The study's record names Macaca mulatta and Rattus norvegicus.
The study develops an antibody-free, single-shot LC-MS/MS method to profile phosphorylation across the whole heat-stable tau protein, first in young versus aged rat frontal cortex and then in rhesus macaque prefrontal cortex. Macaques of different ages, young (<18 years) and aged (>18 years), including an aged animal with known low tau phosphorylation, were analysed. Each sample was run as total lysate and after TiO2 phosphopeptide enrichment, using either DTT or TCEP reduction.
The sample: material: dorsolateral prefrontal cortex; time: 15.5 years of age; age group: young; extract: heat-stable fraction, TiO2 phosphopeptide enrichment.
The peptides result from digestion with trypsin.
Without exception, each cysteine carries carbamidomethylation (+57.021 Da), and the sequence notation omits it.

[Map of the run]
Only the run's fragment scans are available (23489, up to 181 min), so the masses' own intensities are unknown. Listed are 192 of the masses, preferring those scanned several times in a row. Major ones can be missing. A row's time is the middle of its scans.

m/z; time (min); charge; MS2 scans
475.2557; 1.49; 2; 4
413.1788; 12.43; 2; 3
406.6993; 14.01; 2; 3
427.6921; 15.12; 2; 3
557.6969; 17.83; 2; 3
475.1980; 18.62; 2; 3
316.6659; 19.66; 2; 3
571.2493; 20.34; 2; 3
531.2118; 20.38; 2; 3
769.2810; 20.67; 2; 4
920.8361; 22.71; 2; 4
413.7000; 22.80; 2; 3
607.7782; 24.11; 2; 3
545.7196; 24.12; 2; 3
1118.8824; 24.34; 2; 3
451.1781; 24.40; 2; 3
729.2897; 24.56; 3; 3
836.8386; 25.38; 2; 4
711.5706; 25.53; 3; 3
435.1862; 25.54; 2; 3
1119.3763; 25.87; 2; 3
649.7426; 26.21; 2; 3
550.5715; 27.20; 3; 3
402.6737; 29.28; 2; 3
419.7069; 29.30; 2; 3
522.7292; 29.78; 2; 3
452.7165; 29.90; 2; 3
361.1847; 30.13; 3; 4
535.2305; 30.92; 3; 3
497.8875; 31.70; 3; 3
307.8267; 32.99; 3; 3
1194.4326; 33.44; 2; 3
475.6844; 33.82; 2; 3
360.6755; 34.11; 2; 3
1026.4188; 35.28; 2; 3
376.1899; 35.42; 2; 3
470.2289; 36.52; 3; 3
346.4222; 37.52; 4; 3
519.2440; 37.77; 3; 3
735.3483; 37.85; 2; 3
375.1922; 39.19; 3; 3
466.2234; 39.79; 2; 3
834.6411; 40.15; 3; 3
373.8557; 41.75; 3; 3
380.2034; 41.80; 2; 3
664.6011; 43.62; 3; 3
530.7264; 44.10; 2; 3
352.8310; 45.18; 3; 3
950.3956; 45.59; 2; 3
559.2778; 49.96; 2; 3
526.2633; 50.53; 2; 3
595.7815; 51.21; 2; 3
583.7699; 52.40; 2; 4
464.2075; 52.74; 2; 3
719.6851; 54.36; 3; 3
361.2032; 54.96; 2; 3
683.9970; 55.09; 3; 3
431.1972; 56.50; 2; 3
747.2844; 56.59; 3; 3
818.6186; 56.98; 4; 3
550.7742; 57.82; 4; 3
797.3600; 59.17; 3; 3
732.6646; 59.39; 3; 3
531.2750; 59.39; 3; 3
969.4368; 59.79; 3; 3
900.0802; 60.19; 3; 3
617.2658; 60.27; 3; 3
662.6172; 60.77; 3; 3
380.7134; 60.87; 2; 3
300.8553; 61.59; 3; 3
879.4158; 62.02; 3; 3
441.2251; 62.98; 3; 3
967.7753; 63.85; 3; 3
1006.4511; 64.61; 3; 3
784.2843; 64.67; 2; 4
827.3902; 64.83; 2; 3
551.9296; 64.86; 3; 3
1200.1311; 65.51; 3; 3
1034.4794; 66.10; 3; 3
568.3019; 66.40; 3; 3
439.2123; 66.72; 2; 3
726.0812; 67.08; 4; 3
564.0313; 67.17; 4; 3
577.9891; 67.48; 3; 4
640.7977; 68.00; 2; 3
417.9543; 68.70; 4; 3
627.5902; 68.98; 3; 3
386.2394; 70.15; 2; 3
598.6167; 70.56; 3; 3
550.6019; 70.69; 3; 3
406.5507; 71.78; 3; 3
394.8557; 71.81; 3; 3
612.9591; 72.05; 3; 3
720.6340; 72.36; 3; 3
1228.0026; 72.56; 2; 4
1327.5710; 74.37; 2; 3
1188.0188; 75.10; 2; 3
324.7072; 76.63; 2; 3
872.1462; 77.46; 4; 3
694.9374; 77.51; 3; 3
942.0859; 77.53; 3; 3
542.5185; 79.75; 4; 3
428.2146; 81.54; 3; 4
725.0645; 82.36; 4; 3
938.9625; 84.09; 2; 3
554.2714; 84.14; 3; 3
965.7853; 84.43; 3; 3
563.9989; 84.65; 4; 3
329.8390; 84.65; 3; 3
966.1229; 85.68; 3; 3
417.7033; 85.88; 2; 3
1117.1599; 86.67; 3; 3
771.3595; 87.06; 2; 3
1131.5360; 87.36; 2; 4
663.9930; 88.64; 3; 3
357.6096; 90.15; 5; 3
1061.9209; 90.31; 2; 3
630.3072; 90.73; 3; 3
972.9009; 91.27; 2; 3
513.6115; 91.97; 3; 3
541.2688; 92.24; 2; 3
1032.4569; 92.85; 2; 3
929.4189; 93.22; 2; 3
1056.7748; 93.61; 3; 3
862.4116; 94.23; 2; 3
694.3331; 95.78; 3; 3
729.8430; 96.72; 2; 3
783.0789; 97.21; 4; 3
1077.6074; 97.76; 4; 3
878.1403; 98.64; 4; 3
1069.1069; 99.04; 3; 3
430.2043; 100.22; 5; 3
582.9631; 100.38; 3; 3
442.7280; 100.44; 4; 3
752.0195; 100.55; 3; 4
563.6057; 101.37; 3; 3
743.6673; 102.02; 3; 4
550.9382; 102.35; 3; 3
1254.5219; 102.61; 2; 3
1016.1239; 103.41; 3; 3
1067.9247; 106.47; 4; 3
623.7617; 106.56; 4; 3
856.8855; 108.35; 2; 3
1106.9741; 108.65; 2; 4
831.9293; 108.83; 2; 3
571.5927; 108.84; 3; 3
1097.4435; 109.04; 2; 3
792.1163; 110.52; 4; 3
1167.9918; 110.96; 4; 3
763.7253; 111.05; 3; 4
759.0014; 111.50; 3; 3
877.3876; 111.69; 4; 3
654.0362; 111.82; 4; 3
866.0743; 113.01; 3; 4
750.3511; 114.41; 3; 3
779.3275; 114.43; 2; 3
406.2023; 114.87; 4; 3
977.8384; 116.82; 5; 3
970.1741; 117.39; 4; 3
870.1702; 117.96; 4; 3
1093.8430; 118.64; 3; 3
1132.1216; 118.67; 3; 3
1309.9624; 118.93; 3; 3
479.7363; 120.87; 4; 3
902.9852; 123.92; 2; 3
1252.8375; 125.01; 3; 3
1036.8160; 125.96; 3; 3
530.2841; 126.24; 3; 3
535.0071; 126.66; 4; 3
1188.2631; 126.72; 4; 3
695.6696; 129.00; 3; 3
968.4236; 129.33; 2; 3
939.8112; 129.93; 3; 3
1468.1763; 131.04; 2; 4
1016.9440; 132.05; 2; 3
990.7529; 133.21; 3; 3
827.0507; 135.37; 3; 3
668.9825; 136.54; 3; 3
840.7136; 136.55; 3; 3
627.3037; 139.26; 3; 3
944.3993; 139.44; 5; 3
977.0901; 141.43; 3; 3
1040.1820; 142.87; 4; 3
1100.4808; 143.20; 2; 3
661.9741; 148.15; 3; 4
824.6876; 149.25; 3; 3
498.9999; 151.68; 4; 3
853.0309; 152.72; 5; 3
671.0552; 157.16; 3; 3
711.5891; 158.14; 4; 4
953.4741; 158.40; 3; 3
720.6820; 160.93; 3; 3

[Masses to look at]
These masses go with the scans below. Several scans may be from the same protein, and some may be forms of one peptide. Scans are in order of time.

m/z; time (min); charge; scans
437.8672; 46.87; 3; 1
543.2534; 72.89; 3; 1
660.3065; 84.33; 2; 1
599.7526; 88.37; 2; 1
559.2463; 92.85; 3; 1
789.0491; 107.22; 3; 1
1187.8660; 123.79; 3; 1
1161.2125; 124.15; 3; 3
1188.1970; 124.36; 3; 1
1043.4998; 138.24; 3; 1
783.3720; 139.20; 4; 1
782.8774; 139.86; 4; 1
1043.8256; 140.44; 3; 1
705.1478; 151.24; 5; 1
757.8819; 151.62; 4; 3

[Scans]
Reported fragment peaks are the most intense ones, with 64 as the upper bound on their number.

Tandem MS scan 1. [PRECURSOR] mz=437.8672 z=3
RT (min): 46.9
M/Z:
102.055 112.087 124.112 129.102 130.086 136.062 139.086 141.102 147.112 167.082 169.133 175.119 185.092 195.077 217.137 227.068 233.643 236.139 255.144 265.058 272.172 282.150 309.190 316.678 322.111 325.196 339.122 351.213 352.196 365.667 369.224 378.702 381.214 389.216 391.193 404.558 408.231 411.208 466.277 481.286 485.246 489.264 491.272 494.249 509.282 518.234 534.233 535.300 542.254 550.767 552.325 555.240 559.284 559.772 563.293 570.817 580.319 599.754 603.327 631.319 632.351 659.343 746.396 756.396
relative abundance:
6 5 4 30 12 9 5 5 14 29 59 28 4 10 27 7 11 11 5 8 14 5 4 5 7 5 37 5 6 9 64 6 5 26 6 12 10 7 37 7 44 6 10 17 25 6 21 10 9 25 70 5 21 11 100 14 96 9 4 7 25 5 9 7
Explained peaks: 102.06: E immonium, 112.09: R-NH3 immonium, 175.12: y1, 217.14: a2, 391.19: y3, 485.25: y9-H3PO4++, 534.23: y9++, 542.25: y5-NH3, 550.77: y10-H3PO4++, 559.28: y5, 599.75: y10++
Ranked matches:
  LMGQRS[Phospho]PASER: firm
Source protein: N-deacetylase and N-sulfotransferase 1 (NDST1, F6PL92)

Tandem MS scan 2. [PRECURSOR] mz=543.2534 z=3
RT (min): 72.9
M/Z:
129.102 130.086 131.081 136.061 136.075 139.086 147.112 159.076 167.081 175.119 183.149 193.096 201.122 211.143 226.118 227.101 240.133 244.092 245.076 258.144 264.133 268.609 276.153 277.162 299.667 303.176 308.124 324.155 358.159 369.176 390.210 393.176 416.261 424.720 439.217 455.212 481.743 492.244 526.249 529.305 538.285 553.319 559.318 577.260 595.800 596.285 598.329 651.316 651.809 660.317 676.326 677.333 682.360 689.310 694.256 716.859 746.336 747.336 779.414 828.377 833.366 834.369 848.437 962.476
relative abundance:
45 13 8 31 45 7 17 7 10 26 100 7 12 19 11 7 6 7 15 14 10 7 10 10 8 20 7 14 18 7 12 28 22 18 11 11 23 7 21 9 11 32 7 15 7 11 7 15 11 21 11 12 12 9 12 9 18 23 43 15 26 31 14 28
Explained peaks: 175.12: y1, 183.15: a2, 211.14: b2, 227.10: int(PE), 245.08: int(ED), 277.16: y4++, 303.18: y2, 358.16: int(IED), 390.21: y6++, 416.26: y3, 424.72: y7-H3PO4++, 455.21: b4, 481.74: y8-H3PO4++, 538.29: y9-H3PO4++, 553.32: y4, 595.80: y10-H3PO4++, 660.32: y11-H3PO4++, 682.36: y5, 716.86: y12-H3PO4++, 779.41: y6, 848.44: y7-H3PO4, 962.48: y8-H3PO4
Ranked matches:
  PIEDINS[Phospho]PEHIQR: firm
Source protein: Gamma-aminobutyric acid type B receptor subunit 2 (Gabbr2, O88871, Rattus norvegicus)

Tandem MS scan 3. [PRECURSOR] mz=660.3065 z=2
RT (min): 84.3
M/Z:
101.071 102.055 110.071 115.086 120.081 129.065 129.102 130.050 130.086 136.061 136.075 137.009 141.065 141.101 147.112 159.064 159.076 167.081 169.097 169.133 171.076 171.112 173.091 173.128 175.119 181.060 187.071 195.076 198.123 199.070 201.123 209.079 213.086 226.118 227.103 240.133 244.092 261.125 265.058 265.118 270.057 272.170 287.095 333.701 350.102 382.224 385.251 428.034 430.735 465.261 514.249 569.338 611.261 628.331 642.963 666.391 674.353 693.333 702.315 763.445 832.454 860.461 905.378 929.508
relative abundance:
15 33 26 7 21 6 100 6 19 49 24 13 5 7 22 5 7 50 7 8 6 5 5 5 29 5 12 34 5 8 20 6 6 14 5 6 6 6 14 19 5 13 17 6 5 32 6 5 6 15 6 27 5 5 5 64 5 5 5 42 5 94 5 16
Explained peaks: 102.06: a1, 136.08: Y immonium, 175.12: y1, 265.12: a2, 333.70: y6++, 382.22: y7++, 385.25: y3, 465.26: y9-H3PO4++, 514.25: y9++, 569.34: y5, 666.39: y6, 763.45: y7, 832.45: y8-H3PO4, 929.51: y9-H3PO4
Ranked matches:
  EYPS[Phospho]PPPSPLR: firm
Source protein: Tetratricopeptide repeat, ankyrin repeat and coiled-coil containing 2 (TANC2, F6Z3C1)

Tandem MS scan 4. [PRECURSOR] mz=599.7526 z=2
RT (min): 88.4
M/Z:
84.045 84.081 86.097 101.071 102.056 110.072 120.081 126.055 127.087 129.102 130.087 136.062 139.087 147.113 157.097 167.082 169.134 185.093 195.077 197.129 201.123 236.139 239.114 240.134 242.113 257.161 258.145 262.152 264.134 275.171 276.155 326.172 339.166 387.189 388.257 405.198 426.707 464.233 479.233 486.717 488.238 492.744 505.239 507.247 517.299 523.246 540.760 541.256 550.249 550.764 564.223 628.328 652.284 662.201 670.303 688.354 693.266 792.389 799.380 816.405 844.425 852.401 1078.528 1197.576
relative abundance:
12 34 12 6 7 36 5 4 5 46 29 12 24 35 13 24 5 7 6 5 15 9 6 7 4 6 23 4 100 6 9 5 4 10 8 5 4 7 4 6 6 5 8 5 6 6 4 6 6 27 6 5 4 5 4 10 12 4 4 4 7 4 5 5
Explained peaks: no ion series assigned
Ranked matches: unassigned

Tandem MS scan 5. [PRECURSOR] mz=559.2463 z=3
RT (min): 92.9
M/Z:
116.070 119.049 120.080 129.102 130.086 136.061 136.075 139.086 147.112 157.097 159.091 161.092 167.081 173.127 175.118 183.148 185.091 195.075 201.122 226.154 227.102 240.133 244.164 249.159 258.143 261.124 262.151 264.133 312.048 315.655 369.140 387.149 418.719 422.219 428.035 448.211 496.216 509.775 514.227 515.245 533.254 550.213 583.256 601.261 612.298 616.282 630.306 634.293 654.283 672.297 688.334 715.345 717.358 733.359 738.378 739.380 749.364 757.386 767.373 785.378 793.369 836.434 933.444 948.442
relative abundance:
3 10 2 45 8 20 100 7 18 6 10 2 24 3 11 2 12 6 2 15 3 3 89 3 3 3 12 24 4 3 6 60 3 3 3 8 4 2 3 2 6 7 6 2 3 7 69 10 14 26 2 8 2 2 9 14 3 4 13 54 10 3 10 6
Explained peaks: 129.10: y1-H2O, 130.09: y1-NH3, 136.08: Y immonium, 147.11: y1, 157.10: int(PS-CO), 167.08: b2-H3PO4, 185.09: int(PS), 226.15: y2-H2O, 244.16: y2, 261.12: int(YP), 264.13: b3-H3PO4, 315.66: y6++, 387.15: int(PSSD), 514.23: b5-H3PO4, 515.25: y5-H2O, 533.25: y5, 601.26: b6-H3PO4, 612.30: y6-H2O, 630.31: y6, 672.30: b7-H3PO4, 785.38: b8-H3PO4, 793.37: y7, 948.44: b9-H3PO4
Ranked matches:
  S[Phospho]PPSYSALYPSSDPK: tentative
  SPPSYS[Phospho]ALYPSSDPK: tentative
Too few site-determining ions to place the modification firmly.
Source protein: N-deacetylase and N-sulfotransferase 1 (NDST1, F6PL92)

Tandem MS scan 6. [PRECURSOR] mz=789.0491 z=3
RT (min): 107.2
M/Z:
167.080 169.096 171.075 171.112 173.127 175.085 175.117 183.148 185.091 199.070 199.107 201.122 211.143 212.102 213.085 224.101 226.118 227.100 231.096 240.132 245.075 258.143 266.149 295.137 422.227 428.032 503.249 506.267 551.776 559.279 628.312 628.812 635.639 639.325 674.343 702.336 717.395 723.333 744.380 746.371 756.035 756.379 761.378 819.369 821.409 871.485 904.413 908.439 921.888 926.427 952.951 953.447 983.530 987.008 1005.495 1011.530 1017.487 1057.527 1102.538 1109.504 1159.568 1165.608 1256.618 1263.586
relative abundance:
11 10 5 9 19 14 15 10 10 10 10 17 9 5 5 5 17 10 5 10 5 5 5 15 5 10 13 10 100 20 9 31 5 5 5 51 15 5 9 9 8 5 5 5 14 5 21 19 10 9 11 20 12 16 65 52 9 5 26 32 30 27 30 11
Explained peaks: 167.08: int(PS-H2O), 169.10: int(PA), 171.11: int(TP-CO), 175.12: y1, 185.09: int(PS), 199.11: int(TP), 226.12: b3, 266.15: int(PPA), 295.14: b4-H3PO4, 422.23: b9-H3PO4++, 503.25: y8++, 506.27: b11-H3PO4++, 551.78: y9++, 628.81: y11++, 674.34: y5, 756.38: parent-H3PO4+++, 761.38: y14++, 821.41: y6, 908.44: y7, 987.01: y18++, 1005.50: y8, 1011.53: b11-H3PO4, 1102.54: y9, 1109.50: b11, 1159.57: y10, 1165.61: b13-H3PO4, 1256.62: y11, 1263.59: b13
Ranked matches:
  GPAS[Phospho]PPRTPPAPGPPSFEEQLR: firm
Source protein: Ankyrin repeat domain-containing protein 13D (ANKRD13D, H9FTV6)

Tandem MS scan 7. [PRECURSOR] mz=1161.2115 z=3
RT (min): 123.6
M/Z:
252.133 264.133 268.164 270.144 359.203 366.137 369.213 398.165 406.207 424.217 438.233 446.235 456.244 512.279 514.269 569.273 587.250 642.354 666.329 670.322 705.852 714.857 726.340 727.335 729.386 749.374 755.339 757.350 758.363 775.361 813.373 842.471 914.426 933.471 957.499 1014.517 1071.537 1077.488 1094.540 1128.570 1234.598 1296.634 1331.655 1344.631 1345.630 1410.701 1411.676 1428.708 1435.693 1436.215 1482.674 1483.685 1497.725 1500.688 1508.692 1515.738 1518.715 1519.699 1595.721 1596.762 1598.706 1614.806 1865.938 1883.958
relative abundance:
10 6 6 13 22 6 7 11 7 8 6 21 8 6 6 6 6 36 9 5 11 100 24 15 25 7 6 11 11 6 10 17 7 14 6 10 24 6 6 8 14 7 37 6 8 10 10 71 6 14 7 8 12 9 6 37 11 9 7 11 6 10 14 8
Explained peaks: 252.13: int(PTA-H2O), 268.16: int(PGL), 270.14: int(PTA), 359.20: y3, 369.21: int(PTAV), 398.17: int(PGQD), 424.22: b5-H3PO4, 446.24: y4, 456.24: int(PTAVS), 642.35: y6, 666.33: y13++, 705.85: y14-H2O++, 714.86: y14++, 729.39: y7, 749.37: y15-H2O++, 775.36: b8-H3PO4, 842.47: y8, 933.47: y19-H2O++, 957.50: y9, 1014.52: y10, 1071.54: y11, 1234.60: y12, 1296.63: y26-NH3++, 1331.66: y13, 1410.70: y14-H2O, 1411.68: y14-NH3, 1428.71: y14, 1497.73: y15-H2O, 1500.69: b15-H3PO4, 1515.74: y15, 1614.81: y16, 1865.94: y19-H2O, 1883.96: y19
Ranked matches:
  SS[Phospho]PGLYTSPGQDSLQPTAVSPPYGGDISPVSPSR: speculative
  SSPGLYTS[Phospho]PGQDSLQPTAVSPPYGGDISPVSPSR: speculative
  SSPGLYTSPGQDSLQPT[Phospho]AVSPPYGGDISPVSPSR: speculative
  S[Phospho]SPGLYTSPGQDSLQPTAVSPPYGGDISPVSPSR: speculative
Too few site-determining ions to place the modification firmly.
Source protein: N-deacetylase and N-sulfotransferase 1 (NDST1, F6PL92), if the peptide is right

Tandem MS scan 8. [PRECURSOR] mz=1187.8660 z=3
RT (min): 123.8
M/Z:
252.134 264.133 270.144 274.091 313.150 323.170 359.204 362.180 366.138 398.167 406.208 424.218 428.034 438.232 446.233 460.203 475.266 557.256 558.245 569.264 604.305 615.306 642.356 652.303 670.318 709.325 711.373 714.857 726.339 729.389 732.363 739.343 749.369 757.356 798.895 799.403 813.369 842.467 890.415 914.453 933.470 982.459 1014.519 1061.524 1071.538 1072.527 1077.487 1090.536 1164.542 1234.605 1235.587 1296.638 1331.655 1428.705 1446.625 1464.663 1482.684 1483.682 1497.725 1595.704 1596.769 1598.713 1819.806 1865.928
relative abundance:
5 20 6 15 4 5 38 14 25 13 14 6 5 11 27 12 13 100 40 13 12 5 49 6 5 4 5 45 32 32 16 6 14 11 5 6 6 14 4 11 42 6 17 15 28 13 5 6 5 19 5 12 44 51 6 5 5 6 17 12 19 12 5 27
Explained peaks: 252.13: int(PTA-H2O), 270.14: int(PTA), 359.20: y3, 398.17: int(PGQD), 424.22: b5-H3PO4, 446.23: y4, 642.36: y6, 711.37: y7-H2O, 714.86: y14++, 729.39: y7, 749.37: y15-H3PO4++, 798.90: y16-H3PO4++, 799.40: y16-H3PO4++ iso1, 842.47: y8, 933.47: y19-H3PO4++, 982.46: y19++, 1014.52: y10, 1071.54: y11, 1234.61: y12, 1331.66: y13, 1428.71: y14, 1497.73: y15-H3PO4, 1595.70: y15, 1865.93: y19-H3PO4
Ranked matches:
  SS[Phospho]PGLYTSPGQDSLQPTAVS[Phospho]PPYGGDISPVSPSR: speculative
  SSPGLYTS[Phospho]PGQDSLQPTAVS[Phospho]PPYGGDISPVSPSR: speculative
  S[Phospho]SPGLYTSPGQDSLQPTAVS[Phospho]PPYGGDISPVSPSR: speculative
  SSPGLYT[Phospho]SPGQDSLQPTAVS[Phospho]PPYGGDISPVSPSR: speculative
Too few site-determining ions to place the modification firmly.
Source protein: N-deacetylase and N-sulfotransferase 1 (NDST1, F6PL92)

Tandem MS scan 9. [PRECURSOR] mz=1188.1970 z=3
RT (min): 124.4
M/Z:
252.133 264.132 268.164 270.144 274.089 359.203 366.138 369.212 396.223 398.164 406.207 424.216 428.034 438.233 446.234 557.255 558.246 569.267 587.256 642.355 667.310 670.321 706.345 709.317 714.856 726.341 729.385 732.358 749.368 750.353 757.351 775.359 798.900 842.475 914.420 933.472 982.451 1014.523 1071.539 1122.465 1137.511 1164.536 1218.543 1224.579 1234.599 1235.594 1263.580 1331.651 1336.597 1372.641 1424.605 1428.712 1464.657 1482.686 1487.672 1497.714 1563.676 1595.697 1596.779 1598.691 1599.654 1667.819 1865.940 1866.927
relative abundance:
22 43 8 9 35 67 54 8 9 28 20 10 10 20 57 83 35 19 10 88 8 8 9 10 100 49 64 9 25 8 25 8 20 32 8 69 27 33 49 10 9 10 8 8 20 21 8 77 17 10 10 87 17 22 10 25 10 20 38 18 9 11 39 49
Explained peaks: 252.13: int(PTA-H2O), 268.16: int(PGL), 270.14: int(PTA), 359.20: y3, 369.21: int(PTAV), 398.16: int(PGQD), 424.22: b5-H2O, 446.23: y4, 642.36: y6, 706.35: b7, 714.86: y14++, 729.39: y7, 749.37: y15-H3PO4++, 775.36: b8-H3PO4, 798.90: y16-H3PO4++, 842.48: y8, 933.47: y19-H3PO4++, 982.45: y19++, 1014.52: y10, 1071.54: y11, 1234.60: y12, 1235.59: y12 iso1, 1331.65: y13, 1336.60: y26-NH3++, 1372.64: b14-H3PO4, 1428.71: y14, 1497.71: y15-H3PO4, 1595.70: y15, 1596.78: y16-H3PO4, 1598.69: b15, 1667.82: y17-H3PO4, 1865.94: y19-H3PO4
Ranked matches:
  SSPGLYTS[Phospho]PGQDSLQPTAVS[Phospho]PPYGGDISPVSPSR as its M+1 isotope: tentative
  SS[Phospho]PGLYTSPGQDSLQPTAVS[Phospho]PPYGGDISPVSPSR as its M+1 isotope: speculative
  SSPGLYTSPGQDS[Phospho]LQPTAVS[Phospho]PPYGGDISPVSPSR as its M+1 isotope: speculative
  SSPGLYT[Phospho]SPGQDSLQPTAVS[Phospho]PPYGGDISPVSPSR as its M+1 isotope: speculative
Too few site-determining ions to place the modification firmly.
Source protein: N-deacetylase and N-sulfotransferase 1 (NDST1, F6PL92)

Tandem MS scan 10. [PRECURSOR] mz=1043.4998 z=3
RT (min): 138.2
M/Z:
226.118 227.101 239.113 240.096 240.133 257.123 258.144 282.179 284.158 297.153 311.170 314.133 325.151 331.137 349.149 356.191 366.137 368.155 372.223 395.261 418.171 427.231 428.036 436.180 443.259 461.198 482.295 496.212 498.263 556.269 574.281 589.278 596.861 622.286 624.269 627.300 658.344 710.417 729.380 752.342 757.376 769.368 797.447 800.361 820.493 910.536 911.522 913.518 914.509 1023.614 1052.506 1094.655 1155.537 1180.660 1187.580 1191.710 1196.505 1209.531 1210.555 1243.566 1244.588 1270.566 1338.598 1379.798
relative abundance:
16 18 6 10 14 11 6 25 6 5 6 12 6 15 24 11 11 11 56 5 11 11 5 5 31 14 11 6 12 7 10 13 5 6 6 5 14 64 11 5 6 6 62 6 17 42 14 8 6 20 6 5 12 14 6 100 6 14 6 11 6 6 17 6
Explained peaks: 226.12: int(PQ), 258.14: y2-NH3, 282.18: int(PAL), 297.15: int(APQ), 314.13: int(PTD), 331.14: b3-H2O, 349.15: b3, 372.22: y3, 395.26: int(PALL), 418.17: b4-H2O, 436.18: b4, 443.26: y4, 482.30: int(PALLS), 710.42: y7, 797.45: y8, 910.54: y9, 1023.61: y10, 1094.66: y11, 1155.54: b10, 1191.71: y12, 1338.60: b12-H3PO4, 1379.80: y14
Ranked matches:
  NSFSFSDEKLNS[Phospho]PTDSTPALLSPAVAPQK: fair
Source protein: Regulator of cell cycle (RGCC, F6PM60), if the peptide is right

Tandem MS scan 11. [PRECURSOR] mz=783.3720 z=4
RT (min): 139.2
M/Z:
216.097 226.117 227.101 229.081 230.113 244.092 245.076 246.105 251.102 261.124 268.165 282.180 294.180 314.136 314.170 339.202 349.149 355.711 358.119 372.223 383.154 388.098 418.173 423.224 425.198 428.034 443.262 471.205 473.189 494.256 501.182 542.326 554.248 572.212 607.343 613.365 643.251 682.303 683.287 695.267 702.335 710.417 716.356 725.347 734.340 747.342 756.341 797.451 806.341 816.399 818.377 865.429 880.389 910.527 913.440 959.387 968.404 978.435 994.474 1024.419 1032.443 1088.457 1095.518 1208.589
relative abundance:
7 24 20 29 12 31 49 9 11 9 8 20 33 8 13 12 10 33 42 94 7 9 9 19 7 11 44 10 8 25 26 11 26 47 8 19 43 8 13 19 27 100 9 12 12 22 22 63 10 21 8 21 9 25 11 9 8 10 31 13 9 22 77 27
Explained peaks: 268.17: int(PAV), 282.18: int(PAL), 314.14: int(PTD), 339.20: int(PAVA), 349.15: b3, 355.71: y7++, 372.22: y3, 418.17: b4-H3PO4, 443.26: y4, 542.33: y5, 613.37: y6, 710.42: y7, 797.45: y8, 910.53: y9, 1024.42: b9-H3PO4
Ranked matches:
  NSFS[Phospho]FSDEKLN[Deamidated]SPTDSTPALLSPAVAPQK as its M+1 isotope: speculative
  NSFSFSDEKLNS[Phospho]PTDSTPALLSPAVAPQK as its M+2 isotope: speculative
  NSFS[Phospho]FSDEKLNSPTDSTPALLSPAVAPQK as its M+2 isotope: speculative
  NSFSFS[Phospho]DEKLNSPTDSTPALLSPAVAPQK as its M+2 isotope: speculative
Source protein: Regulator of cell cycle (RGCC, F6PM60), if the peptide is right

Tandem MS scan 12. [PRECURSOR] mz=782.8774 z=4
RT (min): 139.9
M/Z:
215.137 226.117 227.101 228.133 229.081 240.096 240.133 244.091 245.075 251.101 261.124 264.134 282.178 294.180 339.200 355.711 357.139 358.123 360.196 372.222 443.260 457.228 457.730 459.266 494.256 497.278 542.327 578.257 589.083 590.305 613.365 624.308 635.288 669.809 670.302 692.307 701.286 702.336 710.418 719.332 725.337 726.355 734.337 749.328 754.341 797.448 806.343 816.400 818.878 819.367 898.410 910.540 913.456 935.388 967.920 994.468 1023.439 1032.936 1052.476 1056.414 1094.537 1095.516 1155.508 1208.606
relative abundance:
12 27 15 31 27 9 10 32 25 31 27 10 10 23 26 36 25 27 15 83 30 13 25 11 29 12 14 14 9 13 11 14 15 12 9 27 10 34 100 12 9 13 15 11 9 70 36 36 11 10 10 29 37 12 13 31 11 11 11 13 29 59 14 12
Explained peaks: 282.18: int(PAL), 339.20: int(PAVA), 355.71: y7++, 372.22: y3, 443.26: y4, 542.33: y5, 613.37: y6, 635.29: b11++, 710.42: y7, 797.45: y8, 910.54: y9
Ranked matches:
  NSFSFSDEKLNS[Phospho]PTDSTPALLSPAVAPQK: tentative
  NSFSFSDEKLNSPTDST[Phospho]PALLSPAVAPQK: speculative
  NSFSFSDEKLNSPTDS[Phospho]TPALLSPAVAPQK: speculative
  NSFS[Phospho]FSDEKLNSPTDSTPALLSPAVAPQK: speculative
Too few site-determining ions to place the modification firmly.
Source protein: Regulator of cell cycle (RGCC, F6PM60), if the peptide is right

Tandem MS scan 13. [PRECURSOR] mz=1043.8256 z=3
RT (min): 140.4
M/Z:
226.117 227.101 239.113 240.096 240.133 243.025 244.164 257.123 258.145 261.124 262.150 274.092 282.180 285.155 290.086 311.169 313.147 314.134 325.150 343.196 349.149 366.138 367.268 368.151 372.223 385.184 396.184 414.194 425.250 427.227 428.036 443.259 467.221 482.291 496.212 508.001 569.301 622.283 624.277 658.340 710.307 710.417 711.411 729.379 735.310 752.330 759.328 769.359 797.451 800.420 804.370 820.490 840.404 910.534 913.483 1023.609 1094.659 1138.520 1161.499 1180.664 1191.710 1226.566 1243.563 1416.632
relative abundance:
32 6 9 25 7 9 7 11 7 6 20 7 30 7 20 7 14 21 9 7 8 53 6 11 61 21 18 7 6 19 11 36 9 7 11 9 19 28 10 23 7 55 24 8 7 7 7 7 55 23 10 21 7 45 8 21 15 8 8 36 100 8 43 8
Explained peaks: 258.15: y2-NH3, 282.18: int(PAL), 314.13: int(PTD), 349.15: b3, 372.22: y3, 425.25: y4-H2O, 443.26: y4, 710.42: y7, 797.45: y8, 910.53: y9, 1023.61: y10, 1094.66: y11, 1191.71: y12
Ranked matches:
  NSFS[Phospho]FSDEKLN[Deamidated]SPTDSTPALLSPAVAPQK: speculative
  NSFSFSDEKLNS[Phospho]PTDSTPALLSPAVAPQK as its M+1 isotope: speculative
  NSFS[Phospho]FSDEKLNSPTDSTPALLSPAVAPQK as its M+1 isotope: speculative
  N[Deamidated]SFS[Phospho]FSDEKLNSPTDSTPALLSPAVAPQK: speculative
Source protein: Regulator of cell cycle (RGCC, F6PM60), if the peptide is right

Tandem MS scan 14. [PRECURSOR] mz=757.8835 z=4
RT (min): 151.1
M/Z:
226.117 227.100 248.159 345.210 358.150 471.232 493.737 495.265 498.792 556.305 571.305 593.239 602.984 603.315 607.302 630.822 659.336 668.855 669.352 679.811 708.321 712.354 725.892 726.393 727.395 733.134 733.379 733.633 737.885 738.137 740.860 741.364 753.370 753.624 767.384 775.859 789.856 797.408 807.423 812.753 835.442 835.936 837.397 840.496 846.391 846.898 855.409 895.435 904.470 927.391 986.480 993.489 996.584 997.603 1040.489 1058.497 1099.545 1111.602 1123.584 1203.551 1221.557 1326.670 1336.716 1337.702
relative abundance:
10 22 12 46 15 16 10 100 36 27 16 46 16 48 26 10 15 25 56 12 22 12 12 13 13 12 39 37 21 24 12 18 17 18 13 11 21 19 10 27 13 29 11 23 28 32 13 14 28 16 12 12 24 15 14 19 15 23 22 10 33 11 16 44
Explained peaks: 227.10: int(PE), 248.16: y2, 345.21: y3, 358.15: int(YHG), 471.23: int(LYHG), 495.27: b5-H3PO4, 498.79: y9++, 556.31: y10++, 571.31: y5, 593.24: b5, 603.32: y16+++, 630.82: b12-H3PO4++, 659.34: b13-H3PO4++, 669.35: y12++, 679.81: b12++, 708.32: b13++, 725.89: y13++, 726.39: y13++ iso1, 727.40: y6, 733.38: parent-H3PO4++++, 733.63: parent-H3PO4++++ iso1, 740.86: b14-H3PO4++, 741.36: b14-H3PO4++ iso1, 753.37: parent-H2O++++, 753.62: parent-NH3++++, 789.86: b14++, 797.41: b15-H3PO4++, 807.42: y14++, 812.75: y22+++, 835.94: y15++, 837.40: b15-H2O++, 840.50: y7, 846.39: b15++, 846.90: b15++ iso1, 895.44: b24+++, 904.47: y16++, 927.39: b9-H2O, 996.58: y9, 1040.49: b10-H2O, 1058.50: b10, 1111.60: y10, 1123.58: b11-H3PO4, 1203.55: b11-H2O, 1221.56: b11, 1337.70: y12
Ranked matches:
  SPART[Phospho]PPASLYHGYLPEN[Deamidated]GVLRPEPTK: good
Source protein: N-deacetylase and N-sulfotransferase 1 (NDST1, F6PL92)

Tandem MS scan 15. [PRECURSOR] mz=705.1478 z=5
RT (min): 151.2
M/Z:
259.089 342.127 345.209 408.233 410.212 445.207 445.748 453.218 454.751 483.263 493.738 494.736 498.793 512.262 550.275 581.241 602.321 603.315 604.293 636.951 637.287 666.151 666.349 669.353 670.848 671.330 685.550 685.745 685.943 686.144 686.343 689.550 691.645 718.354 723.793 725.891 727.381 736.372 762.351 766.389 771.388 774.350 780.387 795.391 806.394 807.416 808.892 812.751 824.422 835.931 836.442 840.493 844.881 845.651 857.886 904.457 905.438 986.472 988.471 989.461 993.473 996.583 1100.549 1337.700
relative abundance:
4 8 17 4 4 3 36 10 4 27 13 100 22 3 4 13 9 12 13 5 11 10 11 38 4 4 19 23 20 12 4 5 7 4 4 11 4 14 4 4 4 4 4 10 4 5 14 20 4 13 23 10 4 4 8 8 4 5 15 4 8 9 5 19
Against scan 14, the neutral mass is about 493.20 Da heavier. The peaks in common include scan 14's y9++, y12, y12++, y13++, y14++, y15++, y16++ and y16+++.
Explained peaks: 342.13: int(PEN[Deamidated]), 345.21: y3, 453.22: b8++, 454.75: b9-H3PO4++, 483.26: b5-H3PO4, 494.74: b9-H2O++, 498.79: y9++, 581.24: b5, 603.32: y16+++, 636.95: b17+++, 637.29: b17+++ iso1, 669.35: y12++, 671.33: b13-NH3++, 685.55: parent-H3PO4^5, 685.75: parent-H3PO4^5 iso1, 685.94: parent-H3PO4^5 iso2, 686.14: parent-H3PO4^5 iso3, 725.89: y13++, 727.38: b14-H2O++, 736.37: b14++, 807.42: y14++, 808.89: b15-H3PO4++, 835.93: y15++, 840.49: y7, 857.89: b15++, 904.46: y16++, 905.44: b8, 988.47: b9-H2O, 989.46: b9-NH3, 996.58: y9, 1337.70: y12
Ranked matches:
  VAS[Phospho]RSPARTPPASLY[Phospho]HGYLPEN[Deamidated]GVLRPEPTK: good
Source protein: N-deacetylase and N-sulfotransferase 1 (NDST1, F6PL92)

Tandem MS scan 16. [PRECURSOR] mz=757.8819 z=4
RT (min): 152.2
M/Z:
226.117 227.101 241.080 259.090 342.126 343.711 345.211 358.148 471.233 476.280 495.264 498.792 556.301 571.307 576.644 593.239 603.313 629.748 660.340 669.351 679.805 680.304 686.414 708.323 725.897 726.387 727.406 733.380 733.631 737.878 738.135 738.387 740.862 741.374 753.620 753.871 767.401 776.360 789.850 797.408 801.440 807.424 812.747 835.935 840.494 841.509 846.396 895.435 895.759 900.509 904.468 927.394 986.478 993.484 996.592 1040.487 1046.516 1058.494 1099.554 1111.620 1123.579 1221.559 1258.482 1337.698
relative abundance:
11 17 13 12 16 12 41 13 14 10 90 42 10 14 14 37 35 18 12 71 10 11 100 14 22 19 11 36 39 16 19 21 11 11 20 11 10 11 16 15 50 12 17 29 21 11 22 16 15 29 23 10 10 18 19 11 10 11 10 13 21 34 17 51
The same precursor as scan 14. A modification may sit on another residue here, which would move the fragments between the two sites. Shared peaks include scan 14's y12, y12++, y13++, y14++, y15++, y16++, y16+++ and y22+++.
Explained peaks: 227.10: int(PE), 342.13: int(PEN[Deamidated]), 345.21: y3, 358.15: int(YHG), 471.23: int(LYHG), 495.26: b5-H3PO4, 498.79: y9++, 556.30: y10++, 571.31: y5, 593.24: b5, 603.31: y16+++, 660.34: y12-H2O++, 669.35: y12++, 679.81: b12++, 680.30: b12++ iso1, 708.32: b13++, 725.90: y13++, 727.41: y6, 733.38: parent-H3PO4++++, 733.63: parent-H3PO4++++ iso1, 740.86: b14-H3PO4++, 753.62: parent-NH3++++, 753.87: parent-NH3++++ iso1, 789.85: b14++, 797.41: b15-H3PO4++, 807.42: y14++, 812.75: y22+++, 835.94: y15++, 840.49: y7, 846.40: b15++, 895.44: b24+++, 904.47: y16++, 927.39: b9-H2O, 996.59: y9, 1040.49: b10-H2O, 1058.49: b10, 1111.62: y10, 1123.58: b11-H3PO4, 1221.56: b11, 1337.70: y12
Ranked matches:
  S[Phospho]PARTPPASLYHGYLPEN[Deamidated]GVLRPEPTK: good
Source protein: N-deacetylase and N-sulfotransferase 1 (NDST1, F6PL92)

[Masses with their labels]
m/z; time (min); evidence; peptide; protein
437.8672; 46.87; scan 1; LMGQRS[Phospho]PASER; NDST1
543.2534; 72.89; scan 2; PIEDINS[Phospho]PEHIQR; Gabbr2
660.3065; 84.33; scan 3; EYPS[Phospho]PPPSPLR; TANC2
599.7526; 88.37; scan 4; unknown; -
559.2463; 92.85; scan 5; S[Phospho]PPSYSALYPSSDPK (site uncertain); NDST1
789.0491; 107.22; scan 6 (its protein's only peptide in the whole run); GPAS[Phospho]PPRTPPAPGPPSFEEQLR; ANKRD13D (rests on one peptide)
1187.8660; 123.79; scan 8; SS[Phospho]PGLYTSPGQDSLQPTAVS[Phospho]PPYGGDISPVSPSR (site uncertain); NDST1
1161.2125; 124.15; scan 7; SS[Phospho]PGLYTSPGQDSLQPTAVSPPYGGDISPVSPSR (only a guess); NDST1, if the peptide is right
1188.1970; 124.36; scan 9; SSPGLYTS[Phospho]PGQDSLQPTAVS[Phospho]PPYGGDISPVSPSR as its M+1 isotope (site uncertain); NDST1
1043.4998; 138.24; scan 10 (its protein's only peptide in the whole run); NSFSFSDEKLNS[Phospho]PTDSTPALLSPAVAPQK (uncertain); RGCC, if the peptide is right (rests on one peptide)
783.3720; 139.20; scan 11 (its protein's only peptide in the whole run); NSFS[Phospho]FSDEKLN[Deamidated]SPTDSTPALLSPAVAPQK as its M+1 isotope (only a guess); RGCC, if the peptide is right (rests on one peptide)
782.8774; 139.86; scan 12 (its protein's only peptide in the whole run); NSFSFSDEKLNS[Phospho]PTDSTPALLSPAVAPQK (only a guess); RGCC, if the peptide is right (rests on one peptide)
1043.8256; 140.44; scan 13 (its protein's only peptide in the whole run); NSFS[Phospho]FSDEKLN[Deamidated]SPTDSTPALLSPAVAPQK (only a guess); RGCC, if the peptide is right (rests on one peptide)
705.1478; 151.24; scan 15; VAS[Phospho]RSPARTPPASLY[Phospho]HGYLPEN[Deamidated]GVLRPEPTK; NDST1
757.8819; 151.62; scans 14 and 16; S[Phospho]PARTPPASLYHGYLPEN[Deamidated]GVLRPEPTK; NDST1

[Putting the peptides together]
- Scans 1, 5, 8, 9, 14, 15 and 16: 5 peptides of N-deacetylase and N-sulfotransferase 1 (NDST1, F6PL92). These scans cover residues 543-553, 580-594, 775-805 and 863-896 of its 1141 residues. Scan 7 may belong here too.